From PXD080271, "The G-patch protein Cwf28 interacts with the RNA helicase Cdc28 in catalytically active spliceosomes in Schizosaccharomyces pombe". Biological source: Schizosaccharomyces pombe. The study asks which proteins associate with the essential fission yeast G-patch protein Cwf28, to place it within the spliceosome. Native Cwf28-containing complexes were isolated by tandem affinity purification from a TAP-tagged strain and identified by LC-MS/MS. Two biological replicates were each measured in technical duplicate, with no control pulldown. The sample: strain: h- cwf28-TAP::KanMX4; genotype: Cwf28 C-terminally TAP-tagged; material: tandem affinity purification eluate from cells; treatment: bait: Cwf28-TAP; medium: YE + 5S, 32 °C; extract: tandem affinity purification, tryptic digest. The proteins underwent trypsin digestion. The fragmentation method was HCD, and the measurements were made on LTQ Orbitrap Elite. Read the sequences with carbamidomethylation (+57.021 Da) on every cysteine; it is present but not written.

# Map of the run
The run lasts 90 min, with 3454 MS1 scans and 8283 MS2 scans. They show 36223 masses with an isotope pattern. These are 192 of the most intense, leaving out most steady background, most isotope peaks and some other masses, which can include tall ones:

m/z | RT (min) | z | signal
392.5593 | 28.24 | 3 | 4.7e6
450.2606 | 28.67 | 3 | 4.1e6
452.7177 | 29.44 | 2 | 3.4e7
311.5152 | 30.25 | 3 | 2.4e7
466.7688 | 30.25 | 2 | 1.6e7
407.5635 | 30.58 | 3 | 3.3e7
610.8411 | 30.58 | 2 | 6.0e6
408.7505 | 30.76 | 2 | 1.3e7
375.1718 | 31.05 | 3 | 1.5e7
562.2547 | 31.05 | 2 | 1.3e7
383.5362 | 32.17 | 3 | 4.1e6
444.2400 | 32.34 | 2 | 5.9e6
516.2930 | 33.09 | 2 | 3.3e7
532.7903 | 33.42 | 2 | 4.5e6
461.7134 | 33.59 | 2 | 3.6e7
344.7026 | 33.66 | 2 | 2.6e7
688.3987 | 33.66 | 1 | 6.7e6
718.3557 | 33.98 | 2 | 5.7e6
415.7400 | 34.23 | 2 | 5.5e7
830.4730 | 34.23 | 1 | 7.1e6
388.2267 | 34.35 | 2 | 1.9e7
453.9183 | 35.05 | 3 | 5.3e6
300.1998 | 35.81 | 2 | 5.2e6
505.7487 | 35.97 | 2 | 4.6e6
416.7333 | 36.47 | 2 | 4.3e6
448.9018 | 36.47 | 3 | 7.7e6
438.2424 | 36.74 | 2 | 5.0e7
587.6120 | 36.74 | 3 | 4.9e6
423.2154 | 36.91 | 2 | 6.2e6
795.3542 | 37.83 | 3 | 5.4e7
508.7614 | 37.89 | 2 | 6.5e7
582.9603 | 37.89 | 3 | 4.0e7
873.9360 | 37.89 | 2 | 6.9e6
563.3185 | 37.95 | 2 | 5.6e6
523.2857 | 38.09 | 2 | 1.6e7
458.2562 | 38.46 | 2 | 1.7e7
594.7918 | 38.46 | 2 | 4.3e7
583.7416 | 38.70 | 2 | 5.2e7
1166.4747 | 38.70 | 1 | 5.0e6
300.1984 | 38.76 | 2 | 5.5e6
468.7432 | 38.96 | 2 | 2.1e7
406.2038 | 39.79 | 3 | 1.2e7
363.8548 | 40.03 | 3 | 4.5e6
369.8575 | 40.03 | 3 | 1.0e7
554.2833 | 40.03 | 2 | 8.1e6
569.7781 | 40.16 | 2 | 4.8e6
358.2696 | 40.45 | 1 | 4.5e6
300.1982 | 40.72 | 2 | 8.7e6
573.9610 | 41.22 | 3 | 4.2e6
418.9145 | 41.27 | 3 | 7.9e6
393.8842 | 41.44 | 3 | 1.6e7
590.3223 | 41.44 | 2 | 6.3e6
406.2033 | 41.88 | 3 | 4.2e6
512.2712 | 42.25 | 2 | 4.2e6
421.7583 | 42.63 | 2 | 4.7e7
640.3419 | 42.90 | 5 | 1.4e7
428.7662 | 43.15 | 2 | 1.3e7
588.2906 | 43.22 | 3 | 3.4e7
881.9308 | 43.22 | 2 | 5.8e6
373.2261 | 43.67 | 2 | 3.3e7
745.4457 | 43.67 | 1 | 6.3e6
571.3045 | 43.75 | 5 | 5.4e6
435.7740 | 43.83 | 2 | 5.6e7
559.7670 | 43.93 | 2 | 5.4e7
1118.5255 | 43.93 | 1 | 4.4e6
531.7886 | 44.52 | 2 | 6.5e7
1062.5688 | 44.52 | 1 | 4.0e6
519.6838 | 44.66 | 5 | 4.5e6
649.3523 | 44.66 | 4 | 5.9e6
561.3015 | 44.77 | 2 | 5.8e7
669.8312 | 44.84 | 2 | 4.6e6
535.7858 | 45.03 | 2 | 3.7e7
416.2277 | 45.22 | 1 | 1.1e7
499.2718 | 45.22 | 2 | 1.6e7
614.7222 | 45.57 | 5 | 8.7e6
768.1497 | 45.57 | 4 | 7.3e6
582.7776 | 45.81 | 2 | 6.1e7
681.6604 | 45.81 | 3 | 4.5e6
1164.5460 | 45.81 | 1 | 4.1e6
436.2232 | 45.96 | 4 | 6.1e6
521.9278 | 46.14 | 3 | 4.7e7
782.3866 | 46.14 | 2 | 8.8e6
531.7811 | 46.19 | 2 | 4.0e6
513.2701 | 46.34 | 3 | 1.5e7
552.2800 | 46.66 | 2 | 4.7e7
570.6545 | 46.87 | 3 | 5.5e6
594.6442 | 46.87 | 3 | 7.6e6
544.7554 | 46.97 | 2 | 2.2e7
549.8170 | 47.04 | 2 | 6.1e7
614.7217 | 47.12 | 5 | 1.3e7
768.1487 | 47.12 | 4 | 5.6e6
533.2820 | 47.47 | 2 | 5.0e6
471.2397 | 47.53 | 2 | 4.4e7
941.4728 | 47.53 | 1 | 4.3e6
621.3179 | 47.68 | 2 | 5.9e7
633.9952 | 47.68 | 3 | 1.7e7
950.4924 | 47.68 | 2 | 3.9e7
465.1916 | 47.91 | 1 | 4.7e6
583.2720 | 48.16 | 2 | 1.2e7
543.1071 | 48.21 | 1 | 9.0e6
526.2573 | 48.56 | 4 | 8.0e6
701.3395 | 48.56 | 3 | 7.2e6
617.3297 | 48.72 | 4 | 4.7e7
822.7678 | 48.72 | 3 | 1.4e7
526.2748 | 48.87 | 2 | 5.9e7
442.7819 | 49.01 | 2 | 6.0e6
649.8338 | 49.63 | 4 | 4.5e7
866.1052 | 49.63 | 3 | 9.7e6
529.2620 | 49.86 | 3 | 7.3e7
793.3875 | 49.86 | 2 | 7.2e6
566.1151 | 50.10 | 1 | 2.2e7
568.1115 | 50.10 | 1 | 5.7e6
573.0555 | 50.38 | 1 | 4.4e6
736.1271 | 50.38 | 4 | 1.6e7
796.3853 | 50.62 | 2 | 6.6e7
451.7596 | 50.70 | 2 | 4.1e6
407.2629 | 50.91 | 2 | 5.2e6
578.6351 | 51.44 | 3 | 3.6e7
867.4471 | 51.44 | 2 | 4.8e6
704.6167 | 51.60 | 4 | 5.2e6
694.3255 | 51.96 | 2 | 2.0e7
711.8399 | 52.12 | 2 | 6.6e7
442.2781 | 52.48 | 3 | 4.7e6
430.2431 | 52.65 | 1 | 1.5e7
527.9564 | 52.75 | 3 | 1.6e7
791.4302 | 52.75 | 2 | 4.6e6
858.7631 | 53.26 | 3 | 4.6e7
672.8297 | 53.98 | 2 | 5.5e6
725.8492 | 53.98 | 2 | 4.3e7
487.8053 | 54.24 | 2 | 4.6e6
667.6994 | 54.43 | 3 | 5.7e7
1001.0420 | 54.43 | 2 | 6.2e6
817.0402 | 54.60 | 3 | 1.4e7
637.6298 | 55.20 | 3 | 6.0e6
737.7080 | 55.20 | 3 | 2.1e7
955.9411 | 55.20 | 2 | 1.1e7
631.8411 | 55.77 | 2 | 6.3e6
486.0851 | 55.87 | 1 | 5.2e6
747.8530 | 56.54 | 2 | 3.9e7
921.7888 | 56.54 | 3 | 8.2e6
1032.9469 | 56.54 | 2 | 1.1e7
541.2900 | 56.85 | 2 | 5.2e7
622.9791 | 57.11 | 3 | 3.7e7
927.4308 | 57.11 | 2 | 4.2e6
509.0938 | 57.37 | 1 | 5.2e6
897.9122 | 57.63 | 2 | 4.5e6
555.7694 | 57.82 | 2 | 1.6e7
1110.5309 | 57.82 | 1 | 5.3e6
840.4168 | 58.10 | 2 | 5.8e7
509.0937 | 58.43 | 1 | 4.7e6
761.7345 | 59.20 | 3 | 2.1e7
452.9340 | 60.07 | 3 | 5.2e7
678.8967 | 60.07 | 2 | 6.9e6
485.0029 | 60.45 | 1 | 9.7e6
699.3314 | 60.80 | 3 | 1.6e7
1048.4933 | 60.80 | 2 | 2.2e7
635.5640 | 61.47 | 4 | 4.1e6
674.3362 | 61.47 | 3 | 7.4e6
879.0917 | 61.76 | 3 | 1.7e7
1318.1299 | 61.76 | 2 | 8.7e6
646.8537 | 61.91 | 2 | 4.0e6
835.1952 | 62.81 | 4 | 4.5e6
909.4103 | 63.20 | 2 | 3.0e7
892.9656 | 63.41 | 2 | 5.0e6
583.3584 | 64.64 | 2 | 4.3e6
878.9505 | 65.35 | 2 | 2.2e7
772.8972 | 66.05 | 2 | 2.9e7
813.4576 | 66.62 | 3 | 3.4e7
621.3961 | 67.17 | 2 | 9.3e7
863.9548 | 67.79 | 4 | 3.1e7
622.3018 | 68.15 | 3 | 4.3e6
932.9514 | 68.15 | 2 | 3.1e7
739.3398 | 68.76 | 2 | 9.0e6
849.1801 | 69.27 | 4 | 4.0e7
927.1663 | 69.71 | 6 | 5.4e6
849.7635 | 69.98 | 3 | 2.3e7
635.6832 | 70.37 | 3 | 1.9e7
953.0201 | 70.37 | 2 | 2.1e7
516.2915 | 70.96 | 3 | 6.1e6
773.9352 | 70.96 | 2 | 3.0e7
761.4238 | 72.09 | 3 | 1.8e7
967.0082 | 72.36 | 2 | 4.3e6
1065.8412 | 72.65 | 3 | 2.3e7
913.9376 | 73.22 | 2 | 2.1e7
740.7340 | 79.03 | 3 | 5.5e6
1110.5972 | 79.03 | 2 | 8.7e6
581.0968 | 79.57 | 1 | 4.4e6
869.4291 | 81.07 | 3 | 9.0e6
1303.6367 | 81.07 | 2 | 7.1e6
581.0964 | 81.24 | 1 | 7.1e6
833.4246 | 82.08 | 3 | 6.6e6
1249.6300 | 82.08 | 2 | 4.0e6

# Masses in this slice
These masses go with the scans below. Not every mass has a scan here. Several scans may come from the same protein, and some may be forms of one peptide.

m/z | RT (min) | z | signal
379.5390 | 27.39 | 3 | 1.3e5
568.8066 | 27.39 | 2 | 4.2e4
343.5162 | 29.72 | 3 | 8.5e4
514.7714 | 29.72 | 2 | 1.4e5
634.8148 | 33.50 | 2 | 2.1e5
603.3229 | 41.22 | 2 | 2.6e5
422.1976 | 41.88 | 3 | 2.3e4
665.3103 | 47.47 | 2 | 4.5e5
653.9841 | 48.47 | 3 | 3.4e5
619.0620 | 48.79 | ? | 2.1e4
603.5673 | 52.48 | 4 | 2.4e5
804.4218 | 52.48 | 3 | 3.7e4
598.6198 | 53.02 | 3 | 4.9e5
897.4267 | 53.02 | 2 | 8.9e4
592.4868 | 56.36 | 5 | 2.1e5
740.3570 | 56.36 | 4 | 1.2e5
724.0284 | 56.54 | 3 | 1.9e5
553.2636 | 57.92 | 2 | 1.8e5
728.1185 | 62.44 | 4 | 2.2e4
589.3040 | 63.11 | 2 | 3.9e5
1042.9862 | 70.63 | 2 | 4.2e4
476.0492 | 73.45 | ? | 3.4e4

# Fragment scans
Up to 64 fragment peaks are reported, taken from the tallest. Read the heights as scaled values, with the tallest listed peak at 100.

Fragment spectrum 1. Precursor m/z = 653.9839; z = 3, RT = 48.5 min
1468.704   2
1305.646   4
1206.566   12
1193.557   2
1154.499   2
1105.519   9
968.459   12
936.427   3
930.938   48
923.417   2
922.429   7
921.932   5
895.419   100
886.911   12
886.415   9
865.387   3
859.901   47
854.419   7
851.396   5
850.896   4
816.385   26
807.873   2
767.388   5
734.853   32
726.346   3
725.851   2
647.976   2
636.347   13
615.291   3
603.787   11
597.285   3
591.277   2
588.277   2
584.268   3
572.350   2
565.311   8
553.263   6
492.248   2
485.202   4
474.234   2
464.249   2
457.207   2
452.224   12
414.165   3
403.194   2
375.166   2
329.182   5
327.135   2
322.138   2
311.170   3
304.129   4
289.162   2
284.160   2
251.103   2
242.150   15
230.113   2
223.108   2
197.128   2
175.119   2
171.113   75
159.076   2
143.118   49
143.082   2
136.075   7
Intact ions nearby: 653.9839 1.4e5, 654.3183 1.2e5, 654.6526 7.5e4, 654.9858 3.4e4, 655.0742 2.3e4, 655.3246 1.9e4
Fragment assignments: 175.12 -> y1, 289.16 -> y2, 452.22 -> y3, 565.31 -> y4, 636.35 -> y5, 767.39 -> y6, 854.42 -> y7, 968.46 -> y8, 1105.52 -> y9, 553.26 -> y9++, 1206.57 -> y10, 603.79 -> y10++, 1305.65 -> y11, 1468.70 -> y12, 734.85 -> y12++, 816.39 -> y13++, 859.90 -> y14++, 895.42 -> y15++, 930.94 -> y16++, 171.11 -> b2, 242.15 -> b3, 329.18 -> b4, 492.25 -> b5, 1193.56 -> b11, 597.29 -> b11++, 725.85 -> y12-H2O++, 726.35 -> y12-NH3++, 807.87 -> y13-NH3++, 850.90 -> y14-H2O++, 886.42 -> y15-H2O++, 886.91 -> y15-NH3++, 921.93 -> y16-H2O++, 922.43 -> y16-NH3++, 311.17 -> b4-H2O, 474.23 -> b5-H2O, 588.28 -> b11-H2O++, 143.12 -> a2, 464.25 -> a5, 647.98 -> p-H2O+++, 143.08 -> AA internal, 159.08 -> AS internal, 223.11 -> SY-CO internal, 230.11 -> AAS internal, 251.10 -> SY internal, 304.13 -> ASY-H2O internal, 322.14 -> ASY internal, 327.14 -> YY internal, 414.17 -> SYY internal, 485.20 -> ASYY internal, 136.08 -> imm. Y, 851.40 -> y14-H2O++ 13C
Candidate sequences:
#1 VAASYYVTHNSMAIYNR, probability 99%
Protein: Pre-mRNA-splicing factor brr2 (brr2, Q9UT24)

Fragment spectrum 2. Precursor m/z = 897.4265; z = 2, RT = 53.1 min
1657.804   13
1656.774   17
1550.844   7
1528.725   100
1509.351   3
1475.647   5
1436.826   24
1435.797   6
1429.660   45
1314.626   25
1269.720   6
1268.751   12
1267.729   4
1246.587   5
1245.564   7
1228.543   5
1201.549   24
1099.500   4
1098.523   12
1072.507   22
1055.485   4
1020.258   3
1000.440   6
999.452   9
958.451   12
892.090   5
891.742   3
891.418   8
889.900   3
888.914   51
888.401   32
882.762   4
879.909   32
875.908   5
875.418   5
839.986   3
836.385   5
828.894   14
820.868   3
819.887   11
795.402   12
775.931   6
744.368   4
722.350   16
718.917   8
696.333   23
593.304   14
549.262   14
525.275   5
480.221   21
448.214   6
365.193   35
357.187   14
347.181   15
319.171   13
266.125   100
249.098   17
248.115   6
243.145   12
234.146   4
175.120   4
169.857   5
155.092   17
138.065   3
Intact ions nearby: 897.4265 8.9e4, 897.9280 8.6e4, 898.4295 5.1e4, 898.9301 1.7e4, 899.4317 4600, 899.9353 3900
Fragment assignments: 175.12 -> y1, 319.17 -> y3, 448.21 -> y4, 549.26 -> y5, 696.33 -> y6, 795.40 -> y7, 958.45 -> y8, 1072.51 -> y9, 1201.55 -> y10, 1314.63 -> y11, 1429.66 -> y12, 1528.73 -> y13, 1656.77 -> y14, 828.89 -> y14++, 266.13 -> b2, 365.19 -> b3, 480.22 -> b4, 593.30 -> b5, 722.35 -> b6, 836.39 -> b7, 999.45 -> b8, 1098.52 -> b9, 1055.49 -> y9-NH3, 819.89 -> y14-H2O++, 248.12 -> b2-H2O, 249.10 -> b2-NH3, 347.18 -> b3-H2O, 1228.54 -> b10-NH3, 888.91 -> p-NH3++
Candidate sequences:
#1 HQVDLENYVFTEGSR, probability 99%
Protein: Pre-mRNA-splicing factor brr2 (brr2, Q9UT24)

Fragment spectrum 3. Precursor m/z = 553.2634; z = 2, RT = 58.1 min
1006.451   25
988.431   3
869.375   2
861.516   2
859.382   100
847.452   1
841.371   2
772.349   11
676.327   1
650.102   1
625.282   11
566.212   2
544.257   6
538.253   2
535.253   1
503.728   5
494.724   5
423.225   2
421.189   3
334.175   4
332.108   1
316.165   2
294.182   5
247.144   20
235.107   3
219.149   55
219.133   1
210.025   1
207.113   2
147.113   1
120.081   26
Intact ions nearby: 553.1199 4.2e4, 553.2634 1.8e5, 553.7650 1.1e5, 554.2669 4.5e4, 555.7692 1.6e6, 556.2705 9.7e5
Fragment assignments: 147.11 -> y1, 294.18 -> y2, 423.23 -> y3, 538.25 -> y4, 625.28 -> y5, 772.35 -> y6, 859.38 -> y7, 1006.45 -> y8, 503.73 -> y8++, 247.14 -> b2, 334.18 -> b3, 841.37 -> y7-H2O, 421.19 -> y7-H2O++, 988.43 -> y8-H2O, 494.72 -> y8-H2O++, 316.17 -> b3-H2O, 219.15 -> a2, 544.26 -> p-H2O++, 207.11 -> FS-CO internal, 235.11 -> FS internal, 332.11 -> SDE internal, 120.08 -> imm. F
Candidate sequences:
#1 VFSFSDEFK, probability 99%
Protein: Pre-mRNA-splicing factor brr2 (brr2, Q9UT24)

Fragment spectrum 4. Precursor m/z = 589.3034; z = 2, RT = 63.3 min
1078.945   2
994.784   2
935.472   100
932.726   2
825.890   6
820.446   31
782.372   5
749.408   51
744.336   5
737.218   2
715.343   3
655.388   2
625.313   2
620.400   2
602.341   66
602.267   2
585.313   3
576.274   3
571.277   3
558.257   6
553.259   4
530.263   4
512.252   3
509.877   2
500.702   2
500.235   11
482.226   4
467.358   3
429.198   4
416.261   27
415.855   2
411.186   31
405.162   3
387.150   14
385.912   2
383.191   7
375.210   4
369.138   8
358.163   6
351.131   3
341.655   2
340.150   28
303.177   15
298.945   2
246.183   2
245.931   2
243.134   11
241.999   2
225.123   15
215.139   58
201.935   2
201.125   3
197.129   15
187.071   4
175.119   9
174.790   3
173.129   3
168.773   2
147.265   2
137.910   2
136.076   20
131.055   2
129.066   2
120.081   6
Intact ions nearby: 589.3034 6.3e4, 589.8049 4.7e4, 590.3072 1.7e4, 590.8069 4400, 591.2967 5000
Fragment assignments: 175.12 -> y1, 303.18 -> y2, 416.26 -> y3, 602.34 -> y4, 749.41 -> y5, 375.21 -> y5++, 820.45 -> y6, 935.47 -> y7, 243.13 -> b2, 358.16 -> b3, 429.20 -> b4, 585.31 -> y4-NH3, 225.12 -> b2-H2O, 340.15 -> b3-H2O, 411.19 -> b4-H2O, 558.26 -> b5-H2O, 744.34 -> b6-H2O, 215.14 -> a2, 187.07 -> DA internal, 120.08 -> imm. F
Candidate sequences:
#1 EIDAFWLQR, probability 99%
Protein: Pre-mRNA-splicing factor brr2 (brr2, Q9UT24)

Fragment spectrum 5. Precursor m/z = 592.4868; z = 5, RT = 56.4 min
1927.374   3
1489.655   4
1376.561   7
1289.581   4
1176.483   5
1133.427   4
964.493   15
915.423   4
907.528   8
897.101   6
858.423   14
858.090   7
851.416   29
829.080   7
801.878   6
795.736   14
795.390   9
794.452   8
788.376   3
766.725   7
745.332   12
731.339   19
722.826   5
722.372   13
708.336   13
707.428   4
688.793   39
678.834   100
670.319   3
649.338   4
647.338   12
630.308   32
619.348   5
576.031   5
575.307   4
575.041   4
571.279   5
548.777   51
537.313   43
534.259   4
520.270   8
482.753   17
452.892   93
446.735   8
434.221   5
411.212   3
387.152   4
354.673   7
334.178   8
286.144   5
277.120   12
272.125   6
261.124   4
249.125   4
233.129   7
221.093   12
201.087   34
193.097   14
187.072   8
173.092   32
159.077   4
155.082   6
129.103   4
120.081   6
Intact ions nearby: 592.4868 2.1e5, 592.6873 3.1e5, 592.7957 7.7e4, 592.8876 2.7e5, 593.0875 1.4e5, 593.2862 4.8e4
Fragment assignments: 434.22 -> y4, 571.28 -> y5, 286.14 -> y5++, 708.34 -> y6, 354.67 -> y6++, 411.21 -> y7++, 446.74 -> y8++, 520.27 -> y9++, 548.78 -> y10++, 630.31 -> y11++, 678.83 -> y12++, 452.89 -> y12+++, 795.39 -> y21+++, 829.08 -> y22+++, 858.09 -> y23+++, 201.09 -> b2, 272.13 -> b3, 387.15 -> b4, 1376.56 -> b13, 688.79 -> b13++, 1489.66 -> b14, 745.33 -> b14++, 801.88 -> b15++, 670.32 -> y12-NH3++, 173.09 -> a2, 159.08 -> AD-CO internal, 187.07 -> AD internal, 233.13 -> PY-CO internal, 261.12 -> PY internal, 649.34 -> PYGFAI internal, 120.08 -> imm. F, 858.42 -> y23+++ 13C
Candidate sequences:
#1 AEADSTSDENLKDLLPYGFAIHHAGMR, probability 99%
Protein: Pre-mRNA-splicing factor brr2 (brr2, Q9UT24)
Likely interfering peptide: GYIEFEDAIK, 2+, precursor 592.80. Ions: 221.09 -> b2, 334.18 -> b3, 575.31 -> y5, 722.37 -> y6, 851.42 -> y7, 964.49 -> y8

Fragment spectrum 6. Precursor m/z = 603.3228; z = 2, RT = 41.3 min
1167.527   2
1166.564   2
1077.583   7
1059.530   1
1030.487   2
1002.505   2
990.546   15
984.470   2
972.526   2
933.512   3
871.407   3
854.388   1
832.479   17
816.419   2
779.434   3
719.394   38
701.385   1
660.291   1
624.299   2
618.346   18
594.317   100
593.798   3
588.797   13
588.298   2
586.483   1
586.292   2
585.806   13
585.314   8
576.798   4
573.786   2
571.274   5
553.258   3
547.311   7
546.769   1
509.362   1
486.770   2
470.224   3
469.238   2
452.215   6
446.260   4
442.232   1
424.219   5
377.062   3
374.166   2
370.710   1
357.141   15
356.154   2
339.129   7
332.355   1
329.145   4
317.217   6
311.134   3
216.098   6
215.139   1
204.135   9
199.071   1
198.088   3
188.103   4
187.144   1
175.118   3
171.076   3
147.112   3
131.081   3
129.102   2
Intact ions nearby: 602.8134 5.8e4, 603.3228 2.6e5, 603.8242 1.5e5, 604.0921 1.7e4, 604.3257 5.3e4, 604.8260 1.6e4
Fragment assignments: 147.11 -> y1, 204.14 -> y2, 317.22 -> y3, 446.26 -> y4, 547.31 -> y5, 618.35 -> y6, 719.39 -> y7, 832.48 -> y8, 933.51 -> y9, 990.55 -> y10, 1077.58 -> y11, 216.10 -> b2, 374.17 -> b4, 588.30 -> b6, 1002.51 -> b10, 1059.53 -> b11, 129.10 -> y1-H2O, 701.39 -> y7-H2O, 972.53 -> y10-H2O, 486.77 -> y10-H2O++, 198.09 -> b2-H2O, 199.07 -> b2-NH3, 356.15 -> b4-H2O, 357.14 -> b4-NH3, 469.24 -> b5-H2O, 470.22 -> b5-NH3, 571.27 -> b6-NH3, 871.41 -> b9-H2O, 188.10 -> a2, 594.32 -> p-H2O++, 187.14 -> TL-CO internal, 215.14 -> TL internal
Candidate sequences:
#1 QSGTLTATELGK, probability 99%
Protein: Pre-mRNA-splicing factor brr2 (brr2, Q9UT24)

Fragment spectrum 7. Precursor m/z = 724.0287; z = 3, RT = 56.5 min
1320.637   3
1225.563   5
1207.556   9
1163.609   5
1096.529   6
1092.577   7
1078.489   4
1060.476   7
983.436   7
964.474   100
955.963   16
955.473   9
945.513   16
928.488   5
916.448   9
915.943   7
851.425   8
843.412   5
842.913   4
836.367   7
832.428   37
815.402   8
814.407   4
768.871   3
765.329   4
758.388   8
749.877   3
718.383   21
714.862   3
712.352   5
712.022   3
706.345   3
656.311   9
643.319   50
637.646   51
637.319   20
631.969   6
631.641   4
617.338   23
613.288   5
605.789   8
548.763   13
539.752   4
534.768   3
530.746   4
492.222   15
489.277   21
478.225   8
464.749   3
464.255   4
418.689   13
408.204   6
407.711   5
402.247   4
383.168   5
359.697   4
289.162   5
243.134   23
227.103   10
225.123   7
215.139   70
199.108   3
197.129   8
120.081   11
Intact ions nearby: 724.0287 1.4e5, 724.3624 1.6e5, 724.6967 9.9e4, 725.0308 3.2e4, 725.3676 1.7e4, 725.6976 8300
Fragment assignments: 289.16 -> y2, 402.25 -> y3, 489.28 -> y4, 617.34 -> y5, 718.38 -> y6, 359.70 -> y6++, 832.43 -> y7, 945.51 -> y8, 1092.58 -> y9, 1163.61 -> y10, 714.86 -> y12++, 758.39 -> y13++, 851.43 -> y14++, 915.94 -> y15++, 964.47 -> y16++, 643.32 -> y16+++, 243.13 -> b2, 1078.49 -> b9, 539.75 -> b9++, 1225.56 -> b10, 613.29 -> b10++, 814.41 -> y7-H2O, 815.40 -> y7-NH3, 407.71 -> y7-H2O++, 408.20 -> y7-NH3++, 928.49 -> y8-NH3, 464.26 -> y8-H2O++, 464.75 -> y8-NH3++, 749.88 -> y13-NH3++, 842.91 -> y14-NH3++, 955.47 -> y16-H2O++, 955.96 -> y16-NH3++, 225.12 -> b2-H2O, 1060.48 -> b9-H2O, 530.75 -> b9-H2O++, 1207.56 -> b10-H2O, 1320.64 -> b11-H2O, 215.14 -> a2, 199.11 -> PE-CO internal, 227.10 -> PE internal, 765.33 -> PEWSHQ internal, 120.08 -> imm. F, 843.41 -> y14-NH3++ 13C, 916.45 -> y15++ 13C
Candidate sequences:
#1 ELPEWSHQAFLNTQSLNR, probability 99%
Protein: Pre-mRNA-splicing factor brr2 (brr2, Q9UT24)

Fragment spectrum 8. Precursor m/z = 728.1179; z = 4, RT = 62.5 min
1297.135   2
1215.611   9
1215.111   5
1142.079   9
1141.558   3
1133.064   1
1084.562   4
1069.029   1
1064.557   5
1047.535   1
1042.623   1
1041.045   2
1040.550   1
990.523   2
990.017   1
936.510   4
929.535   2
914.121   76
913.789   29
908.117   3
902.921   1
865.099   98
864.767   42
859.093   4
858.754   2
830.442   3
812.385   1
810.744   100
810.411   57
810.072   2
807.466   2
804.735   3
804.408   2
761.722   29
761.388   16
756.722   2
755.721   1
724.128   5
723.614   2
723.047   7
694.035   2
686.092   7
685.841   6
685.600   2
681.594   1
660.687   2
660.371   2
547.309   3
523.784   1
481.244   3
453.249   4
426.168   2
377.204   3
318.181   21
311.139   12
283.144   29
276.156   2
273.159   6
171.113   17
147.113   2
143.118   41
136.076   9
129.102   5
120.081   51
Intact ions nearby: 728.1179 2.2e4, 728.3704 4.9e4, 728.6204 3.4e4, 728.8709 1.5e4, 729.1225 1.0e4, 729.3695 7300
Fragment assignments: 147.11 -> y1, 276.16 -> y2, 377.20 -> y3, 547.31 -> y5, 807.47 -> y7, 936.51 -> y8, 1064.56 -> y9, 830.44 -> y14++, 990.02 -> y16++, 1040.55 -> y17++, 694.04 -> y17+++, 723.05 -> y18+++, 761.39 -> y19+++, 1215.11 -> y20++, 810.41 -> y20+++, 864.77 -> y21+++, 913.79 -> y22+++, 171.11 -> b2, 318.18 -> b3, 481.24 -> b4, 129.10 -> y1-H2O, 1047.54 -> y9-NH3, 523.78 -> y9-H2O++, 1133.06 -> y19-NH3++, 143.12 -> a2, 453.25 -> a4, 723.61 -> p-H2O++++, 283.14 -> FY-CO internal, 311.14 -> FY internal, 426.17 -> YFD internal, 120.08 -> imm. F, 136.08 -> imm. Y, 761.72 -> y19+++ 13C, 810.74 -> y20+++ 13C, 865.10 -> y21+++ 13C, 914.12 -> y22+++ 13C, 990.52 -> y16++ 13C, 1041.05 -> y17++ 13C, 1215.61 -> y20++ 13C
Candidate sequences:
#1 GLFYFDSTYRPCPLKQEFIGITEK, probability 99%
Protein: Pre-mRNA-splicing factor brr2 (brr2, Q9UT24)

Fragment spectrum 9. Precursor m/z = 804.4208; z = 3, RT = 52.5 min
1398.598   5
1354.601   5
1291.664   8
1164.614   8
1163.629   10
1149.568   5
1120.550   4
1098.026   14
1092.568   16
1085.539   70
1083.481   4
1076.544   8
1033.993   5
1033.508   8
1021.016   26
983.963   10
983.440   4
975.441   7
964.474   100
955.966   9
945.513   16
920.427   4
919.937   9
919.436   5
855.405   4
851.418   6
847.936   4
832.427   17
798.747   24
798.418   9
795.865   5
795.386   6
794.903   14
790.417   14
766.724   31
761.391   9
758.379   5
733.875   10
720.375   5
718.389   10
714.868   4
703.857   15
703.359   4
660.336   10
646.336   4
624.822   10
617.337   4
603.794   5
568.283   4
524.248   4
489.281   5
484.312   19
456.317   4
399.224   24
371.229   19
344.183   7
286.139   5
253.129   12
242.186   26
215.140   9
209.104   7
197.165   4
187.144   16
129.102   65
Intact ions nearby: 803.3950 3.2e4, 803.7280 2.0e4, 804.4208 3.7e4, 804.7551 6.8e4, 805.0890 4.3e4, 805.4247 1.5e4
Relative to scan 7, the neutral mass is about 241.18 Da heavier. Recurring here: that scan's y7, y8, y9, y10, y12++, y13++, y14++ and y16++. Shifted by that mass, divided by the ion's charge: that scan's b2 to 484.31 (b4 here), b9++ to 660.34 (b11++ here), b10++ to 733.88 (b12++ here).
Fragment assignments: 489.28 -> y4, 617.34 -> y5, 718.39 -> y6, 832.43 -> y7, 945.51 -> y8, 1092.57 -> y9, 1163.63 -> y10, 1291.66 -> y11, 646.34 -> y11++, 714.87 -> y12++, 758.38 -> y13++, 851.42 -> y14++, 964.47 -> y16++, 1021.02 -> y17++, 1085.54 -> y18++, 1149.57 -> y19++, 766.72 -> y19+++, 242.19 -> b2, 371.23 -> b3, 484.31 -> b4, 624.82 -> b10++, 660.34 -> b11++, 733.88 -> b12++, 790.42 -> b13++, 955.97 -> y16-NH3++, 1076.54 -> y18-H2O++, 456.32 -> a4, 798.42 -> p-H2O+++, 798.75 -> p-NH3+++
Candidate sequences:
#1 IKELPEWSHQAFLNTQSLNR, probability 99%
Protein: Pre-mRNA-splicing factor brr2 (brr2, Q9UT24)

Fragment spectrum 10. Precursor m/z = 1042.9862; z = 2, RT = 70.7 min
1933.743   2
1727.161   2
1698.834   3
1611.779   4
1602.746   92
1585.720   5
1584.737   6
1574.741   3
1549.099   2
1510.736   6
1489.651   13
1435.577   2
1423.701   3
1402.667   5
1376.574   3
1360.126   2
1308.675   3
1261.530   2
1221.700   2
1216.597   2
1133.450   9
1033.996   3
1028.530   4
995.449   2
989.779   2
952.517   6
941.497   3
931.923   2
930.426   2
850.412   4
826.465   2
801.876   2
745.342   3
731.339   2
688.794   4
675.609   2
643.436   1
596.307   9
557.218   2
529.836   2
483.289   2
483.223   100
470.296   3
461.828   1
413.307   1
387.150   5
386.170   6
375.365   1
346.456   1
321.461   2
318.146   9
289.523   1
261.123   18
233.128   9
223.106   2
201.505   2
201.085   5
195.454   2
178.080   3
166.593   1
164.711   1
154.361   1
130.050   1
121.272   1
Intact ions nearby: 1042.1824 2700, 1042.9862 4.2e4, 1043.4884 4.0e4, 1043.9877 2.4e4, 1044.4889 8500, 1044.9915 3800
Relative to scan 5, this peptide measures about 873.44 Da lighter. Shared peaks include scan 5's b2, b4, b13, b13++, b14, b14++ and b15++.
Fragment assignments: 223.11 -> y2, 386.17 -> y3, 483.22 -> y4, 596.31 -> y5, 952.52 -> y8, 1308.68 -> y11, 1423.70 -> y12, 1510.74 -> y13, 1611.78 -> y14, 1698.83 -> y15, 201.09 -> b2, 387.15 -> b4, 1133.45 -> b11, 1261.53 -> b12, 1376.57 -> b13, 688.79 -> b13++, 1489.65 -> b14, 745.34 -> b14++, 1602.75 -> b15, 801.88 -> b15++, 850.41 -> b16++, 931.92 -> b17++, 557.22 -> b6-H2O, 1584.74 -> b15-H2O, 1585.72 -> b15-NH3, 1574.74 -> a15, 1034.00 -> p-H2O++, 233.13 -> PY-CO internal, 261.12 -> PY internal, 318.15 -> PYG internal, 470.30 -> LKDL internal
Candidate sequences:
#1 AEADSTSDENLKDLLPYGF, probability 99%
Protein: Pre-mRNA-splicing factor brr2 (brr2, Q9UT24)

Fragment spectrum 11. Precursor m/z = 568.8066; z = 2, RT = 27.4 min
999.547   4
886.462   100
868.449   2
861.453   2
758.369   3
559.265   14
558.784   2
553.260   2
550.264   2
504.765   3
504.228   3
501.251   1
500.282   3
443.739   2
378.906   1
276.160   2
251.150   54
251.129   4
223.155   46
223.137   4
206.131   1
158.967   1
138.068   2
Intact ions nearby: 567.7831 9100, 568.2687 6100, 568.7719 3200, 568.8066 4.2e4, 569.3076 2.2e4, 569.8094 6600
Fragment assignments: 276.16 -> y2, 886.46 -> y7, 443.74 -> y7++, 999.55 -> y8, 500.28 -> y8++, 251.15 -> b2, 861.45 -> b7, 868.45 -> y7-H2O, 223.16 -> a2
Candidate sequences:
#1 HIPVREEEK, probability 90%
Protein: Pre-mRNA-splicing factor brr2 (brr2, Q9UT24)

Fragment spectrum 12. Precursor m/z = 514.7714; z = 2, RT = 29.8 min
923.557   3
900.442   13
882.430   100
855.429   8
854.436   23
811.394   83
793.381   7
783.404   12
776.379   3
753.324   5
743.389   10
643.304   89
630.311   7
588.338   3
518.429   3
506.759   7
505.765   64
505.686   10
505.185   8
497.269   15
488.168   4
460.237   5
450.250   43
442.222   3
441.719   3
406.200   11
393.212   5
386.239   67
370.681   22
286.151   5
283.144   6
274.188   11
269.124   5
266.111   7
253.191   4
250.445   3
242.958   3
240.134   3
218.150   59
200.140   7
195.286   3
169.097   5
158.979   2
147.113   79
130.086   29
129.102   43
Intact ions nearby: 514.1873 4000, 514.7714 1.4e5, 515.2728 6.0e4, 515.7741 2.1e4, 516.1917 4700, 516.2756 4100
Fragment assignments: 147.11 -> y1, 218.15 -> y2, 386.24 -> y4, 630.31 -> y6, 743.39 -> y7, 450.25 -> y8++, 286.15 -> b2, 643.30 -> b5, 370.68 -> b6++, 811.39 -> b7, 406.20 -> b7++, 882.43 -> b8, 441.72 -> b8++, 129.10 -> y1-H2O, 130.09 -> y1-NH3, 200.14 -> y2-H2O, 497.27 -> y5-H2O, 269.12 -> b2-NH3, 793.38 -> b7-H2O, 854.44 -> a8, 505.77 -> p-H2O++, 169.10 -> PA internal, 240.13 -> PAA internal, 442.22 -> b8++ 13C
Candidate sequences:
#1 ERLDEPAAK, probability 99%
Protein: Pre-mRNA-splicing factor brr2 (brr2, Q9UT24)

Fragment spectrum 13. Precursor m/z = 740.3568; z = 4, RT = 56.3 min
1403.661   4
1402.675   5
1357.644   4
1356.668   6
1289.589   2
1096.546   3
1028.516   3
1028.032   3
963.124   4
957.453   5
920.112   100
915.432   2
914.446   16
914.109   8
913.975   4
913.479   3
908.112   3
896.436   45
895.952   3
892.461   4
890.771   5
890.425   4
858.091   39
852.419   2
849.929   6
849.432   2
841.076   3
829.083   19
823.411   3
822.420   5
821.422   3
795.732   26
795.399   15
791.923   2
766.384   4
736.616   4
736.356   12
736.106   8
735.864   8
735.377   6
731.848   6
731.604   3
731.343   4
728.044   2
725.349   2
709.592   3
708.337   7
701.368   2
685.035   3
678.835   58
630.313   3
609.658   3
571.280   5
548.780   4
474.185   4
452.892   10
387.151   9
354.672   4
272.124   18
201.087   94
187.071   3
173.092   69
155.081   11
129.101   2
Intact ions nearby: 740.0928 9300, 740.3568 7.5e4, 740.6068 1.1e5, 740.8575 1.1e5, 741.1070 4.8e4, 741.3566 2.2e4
Same neutral mass as scan 5, at another charge and at about the same time. Shared peaks include scan 5's y6++, y10++, y11++, y12++, y12+++, y21+++, y22+++ and y23+++.
Fragment assignments: 571.28 -> y5, 708.34 -> y6, 354.67 -> y6++, 821.42 -> y7, 892.46 -> y8, 1096.55 -> y10, 548.78 -> y10++, 630.31 -> y11++, 1356.67 -> y12, 678.84 -> y12++, 452.89 -> y12+++, 735.38 -> y13++, 791.92 -> y14++, 849.43 -> y15++, 913.48 -> y16++, 685.04 -> y18+++, 728.04 -> y19+++, 766.38 -> y20+++, 795.40 -> y21+++, 829.08 -> y22+++, 858.09 -> y23+++, 896.44 -> y24+++, 920.11 -> y25+++, 963.12 -> y26+++, 201.09 -> b2, 272.12 -> b3, 387.15 -> b4, 474.19 -> b5, 173.09 -> a2, 736.11 -> p-NH3++++, 187.07 -> AD internal, 736.36 -> p-NH3++++ 13C, 795.73 -> y21+++ 13C, 913.98 -> y16++ 13C
Candidate sequences:
#1 AEADSTSDENLKDLLPYGFAIHHAGMR, probability 99%
Protein: Pre-mRNA-splicing factor brr2 (brr2, Q9UT24)

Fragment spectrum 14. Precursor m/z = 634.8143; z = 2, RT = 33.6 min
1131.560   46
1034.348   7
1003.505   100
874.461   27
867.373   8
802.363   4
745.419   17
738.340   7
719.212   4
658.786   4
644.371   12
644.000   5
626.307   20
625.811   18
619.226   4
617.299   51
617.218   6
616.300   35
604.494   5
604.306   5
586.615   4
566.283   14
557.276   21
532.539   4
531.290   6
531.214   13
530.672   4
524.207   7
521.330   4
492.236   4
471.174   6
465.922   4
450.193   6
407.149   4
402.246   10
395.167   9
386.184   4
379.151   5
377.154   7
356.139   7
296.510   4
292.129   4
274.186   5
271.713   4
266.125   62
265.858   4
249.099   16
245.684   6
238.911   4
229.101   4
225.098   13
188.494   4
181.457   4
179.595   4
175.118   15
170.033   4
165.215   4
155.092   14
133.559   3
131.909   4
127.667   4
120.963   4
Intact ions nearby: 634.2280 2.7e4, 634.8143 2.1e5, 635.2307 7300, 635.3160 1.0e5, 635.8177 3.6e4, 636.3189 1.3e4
Fragment assignments: 175.12 -> y1, 274.19 -> y2, 402.25 -> y3, 531.29 -> y4, 644.37 -> y5, 745.42 -> y6, 874.46 -> y7, 1003.51 -> y8, 1131.56 -> y9, 566.28 -> y9++, 266.13 -> b2, 395.17 -> b3, 524.21 -> b4, 738.34 -> b6, 867.37 -> b7, 557.28 -> y9-H2O++, 249.10 -> b2-NH3, 377.15 -> b3-H2O, 625.81 -> p-H2O++, 626.31 -> p-NH3++
Candidate sequences:
#1 HQEETLEQVR, probability 99%
Protein: Pre-mRNA-splicing factor brr2 (brr2, Q9UT24)

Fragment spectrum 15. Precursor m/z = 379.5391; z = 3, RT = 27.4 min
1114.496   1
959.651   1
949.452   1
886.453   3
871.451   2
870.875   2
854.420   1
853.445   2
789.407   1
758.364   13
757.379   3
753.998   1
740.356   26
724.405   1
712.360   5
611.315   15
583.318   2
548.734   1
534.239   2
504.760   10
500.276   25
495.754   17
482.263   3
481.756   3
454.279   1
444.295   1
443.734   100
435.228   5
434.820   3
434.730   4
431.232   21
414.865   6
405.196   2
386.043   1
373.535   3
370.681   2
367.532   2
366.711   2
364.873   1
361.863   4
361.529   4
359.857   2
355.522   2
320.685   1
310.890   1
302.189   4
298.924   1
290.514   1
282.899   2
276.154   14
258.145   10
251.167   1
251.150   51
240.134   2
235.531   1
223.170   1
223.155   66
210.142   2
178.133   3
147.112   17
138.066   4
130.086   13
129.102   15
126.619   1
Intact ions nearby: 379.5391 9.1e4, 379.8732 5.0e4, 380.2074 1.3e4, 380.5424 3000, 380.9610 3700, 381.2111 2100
Same neutral mass as scan 11, in a different charge state and at about the same time. Recurring here: scan 11's b2, y2, y7, y7++ and y8++.
Fragment assignments: 147.11 -> y1, 276.15 -> y2, 405.20 -> y3, 534.24 -> y4, 789.41 -> y6, 886.45 -> y7, 443.73 -> y7++, 500.28 -> y8++, 251.15 -> b2, 302.19 -> b5++, 366.71 -> b6++, 431.23 -> b7++, 495.75 -> b8++, 129.10 -> y1-H2O, 130.09 -> y1-NH3, 258.15 -> y2-H2O, 434.73 -> y7-H2O++, 223.16 -> a2, 373.54 -> p-H2O+++, 611.32 -> PVREE internal, 740.36 -> PVREEE internal
Candidate sequences:
#1 HIPVREEEK, probability 99%
Protein: Pre-mRNA-splicing factor brr2 (brr2, Q9UT24)

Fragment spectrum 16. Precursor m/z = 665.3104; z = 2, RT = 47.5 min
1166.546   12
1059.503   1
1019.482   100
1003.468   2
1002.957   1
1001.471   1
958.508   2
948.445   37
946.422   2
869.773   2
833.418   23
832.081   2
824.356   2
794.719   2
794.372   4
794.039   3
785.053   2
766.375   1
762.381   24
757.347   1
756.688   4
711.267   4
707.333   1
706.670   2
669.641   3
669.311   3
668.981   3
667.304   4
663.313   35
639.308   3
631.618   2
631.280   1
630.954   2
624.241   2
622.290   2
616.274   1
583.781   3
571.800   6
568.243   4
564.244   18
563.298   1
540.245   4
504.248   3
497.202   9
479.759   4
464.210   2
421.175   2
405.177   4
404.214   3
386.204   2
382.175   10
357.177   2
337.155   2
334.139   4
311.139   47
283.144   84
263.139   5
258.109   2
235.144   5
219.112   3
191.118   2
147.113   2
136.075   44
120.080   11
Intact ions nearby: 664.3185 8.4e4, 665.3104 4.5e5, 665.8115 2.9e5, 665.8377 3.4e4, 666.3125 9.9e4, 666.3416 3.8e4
Fragment assignments: 147.11 -> y1, 404.21 -> y3, 564.24 -> y4, 663.31 -> y5, 762.38 -> y6, 833.42 -> y7, 948.45 -> y8, 1019.48 -> y9, 1166.55 -> y10, 583.78 -> y10++, 311.14 -> b2, 382.18 -> b3, 497.20 -> b4, 568.24 -> b5, 667.30 -> b6, 766.38 -> b7, 386.20 -> y3-H2O, 1001.47 -> y9-H2O, 283.14 -> a2, 540.25 -> a5, 191.12 -> FA-CO internal, 219.11 -> FA internal, 258.11 -> QE internal, 334.14 -> FAD internal, 357.18 -> ADAV internal, 405.18 -> FADA internal, 120.08 -> imm. F, 136.08 -> imm. Y
Candidate sequences:
#1 YFADAVVCQEK, probability 99%
Protein: Pre-mRNA-splicing factor brr2 (brr2, Q9UT24)
Likely interfering peptide: YVLPGHEGSVNHVDFHPHQDIILSCSSDR, 5+, precursor 663.92. Ions: 263.14 -> b2, 464.21 -> y4, 624.24 -> y5, 711.27 -> y6, 824.36 -> y7

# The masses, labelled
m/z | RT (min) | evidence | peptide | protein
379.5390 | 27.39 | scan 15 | HIPVREEEK | brr2
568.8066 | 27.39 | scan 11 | HIPVREEEK | brr2
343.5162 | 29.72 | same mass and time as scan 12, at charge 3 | ERLDEPAAK | brr2
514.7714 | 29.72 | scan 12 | ERLDEPAAK | brr2
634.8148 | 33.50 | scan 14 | HQEETLEQVR | brr2
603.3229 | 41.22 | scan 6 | QSGTLTATELGK | brr2
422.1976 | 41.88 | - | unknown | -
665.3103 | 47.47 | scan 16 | YFADAVVCQEK | brr2
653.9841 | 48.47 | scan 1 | VAASYYVTHNSMAIYNR | brr2
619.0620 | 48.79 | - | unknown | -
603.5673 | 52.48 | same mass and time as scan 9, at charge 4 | IKELPEWSHQAFLNTQSLNR | brr2
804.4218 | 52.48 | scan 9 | IKELPEWSHQAFLNTQSLNR | brr2
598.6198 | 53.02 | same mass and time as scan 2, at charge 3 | HQVDLENYVFTEGSR | brr2
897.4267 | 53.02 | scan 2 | HQVDLENYVFTEGSR | brr2
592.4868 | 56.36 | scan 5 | AEADSTSDENLKDLLPYGFAIHHAGMR | brr2
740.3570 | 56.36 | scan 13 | AEADSTSDENLKDLLPYGFAIHHAGMR | brr2
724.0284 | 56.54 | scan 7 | ELPEWSHQAFLNTQSLNR | brr2
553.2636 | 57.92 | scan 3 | VFSFSDEFK | brr2
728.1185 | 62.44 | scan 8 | GLFYFDSTYRPCPLKQEFIGITEK | brr2
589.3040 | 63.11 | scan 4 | EIDAFWLQR | brr2
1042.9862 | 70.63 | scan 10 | AEADSTSDENLKDLLPYGF | brr2
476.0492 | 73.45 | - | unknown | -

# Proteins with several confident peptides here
- Scans 1, 2, 3, 4, 5, 6, 7, 8, 9, 10, 11, 12, 13, 14, 15 and 16: 14 peptides of Pre-mRNA-splicing factor brr2 (brr2, Q9UT24). These scans cover residues 300-308, 313-323, 446-460, 503-522, 677-686, 711-734, 803-829, 1013-1041, 1055-1072 and 1088-1096 of its 2176 residues.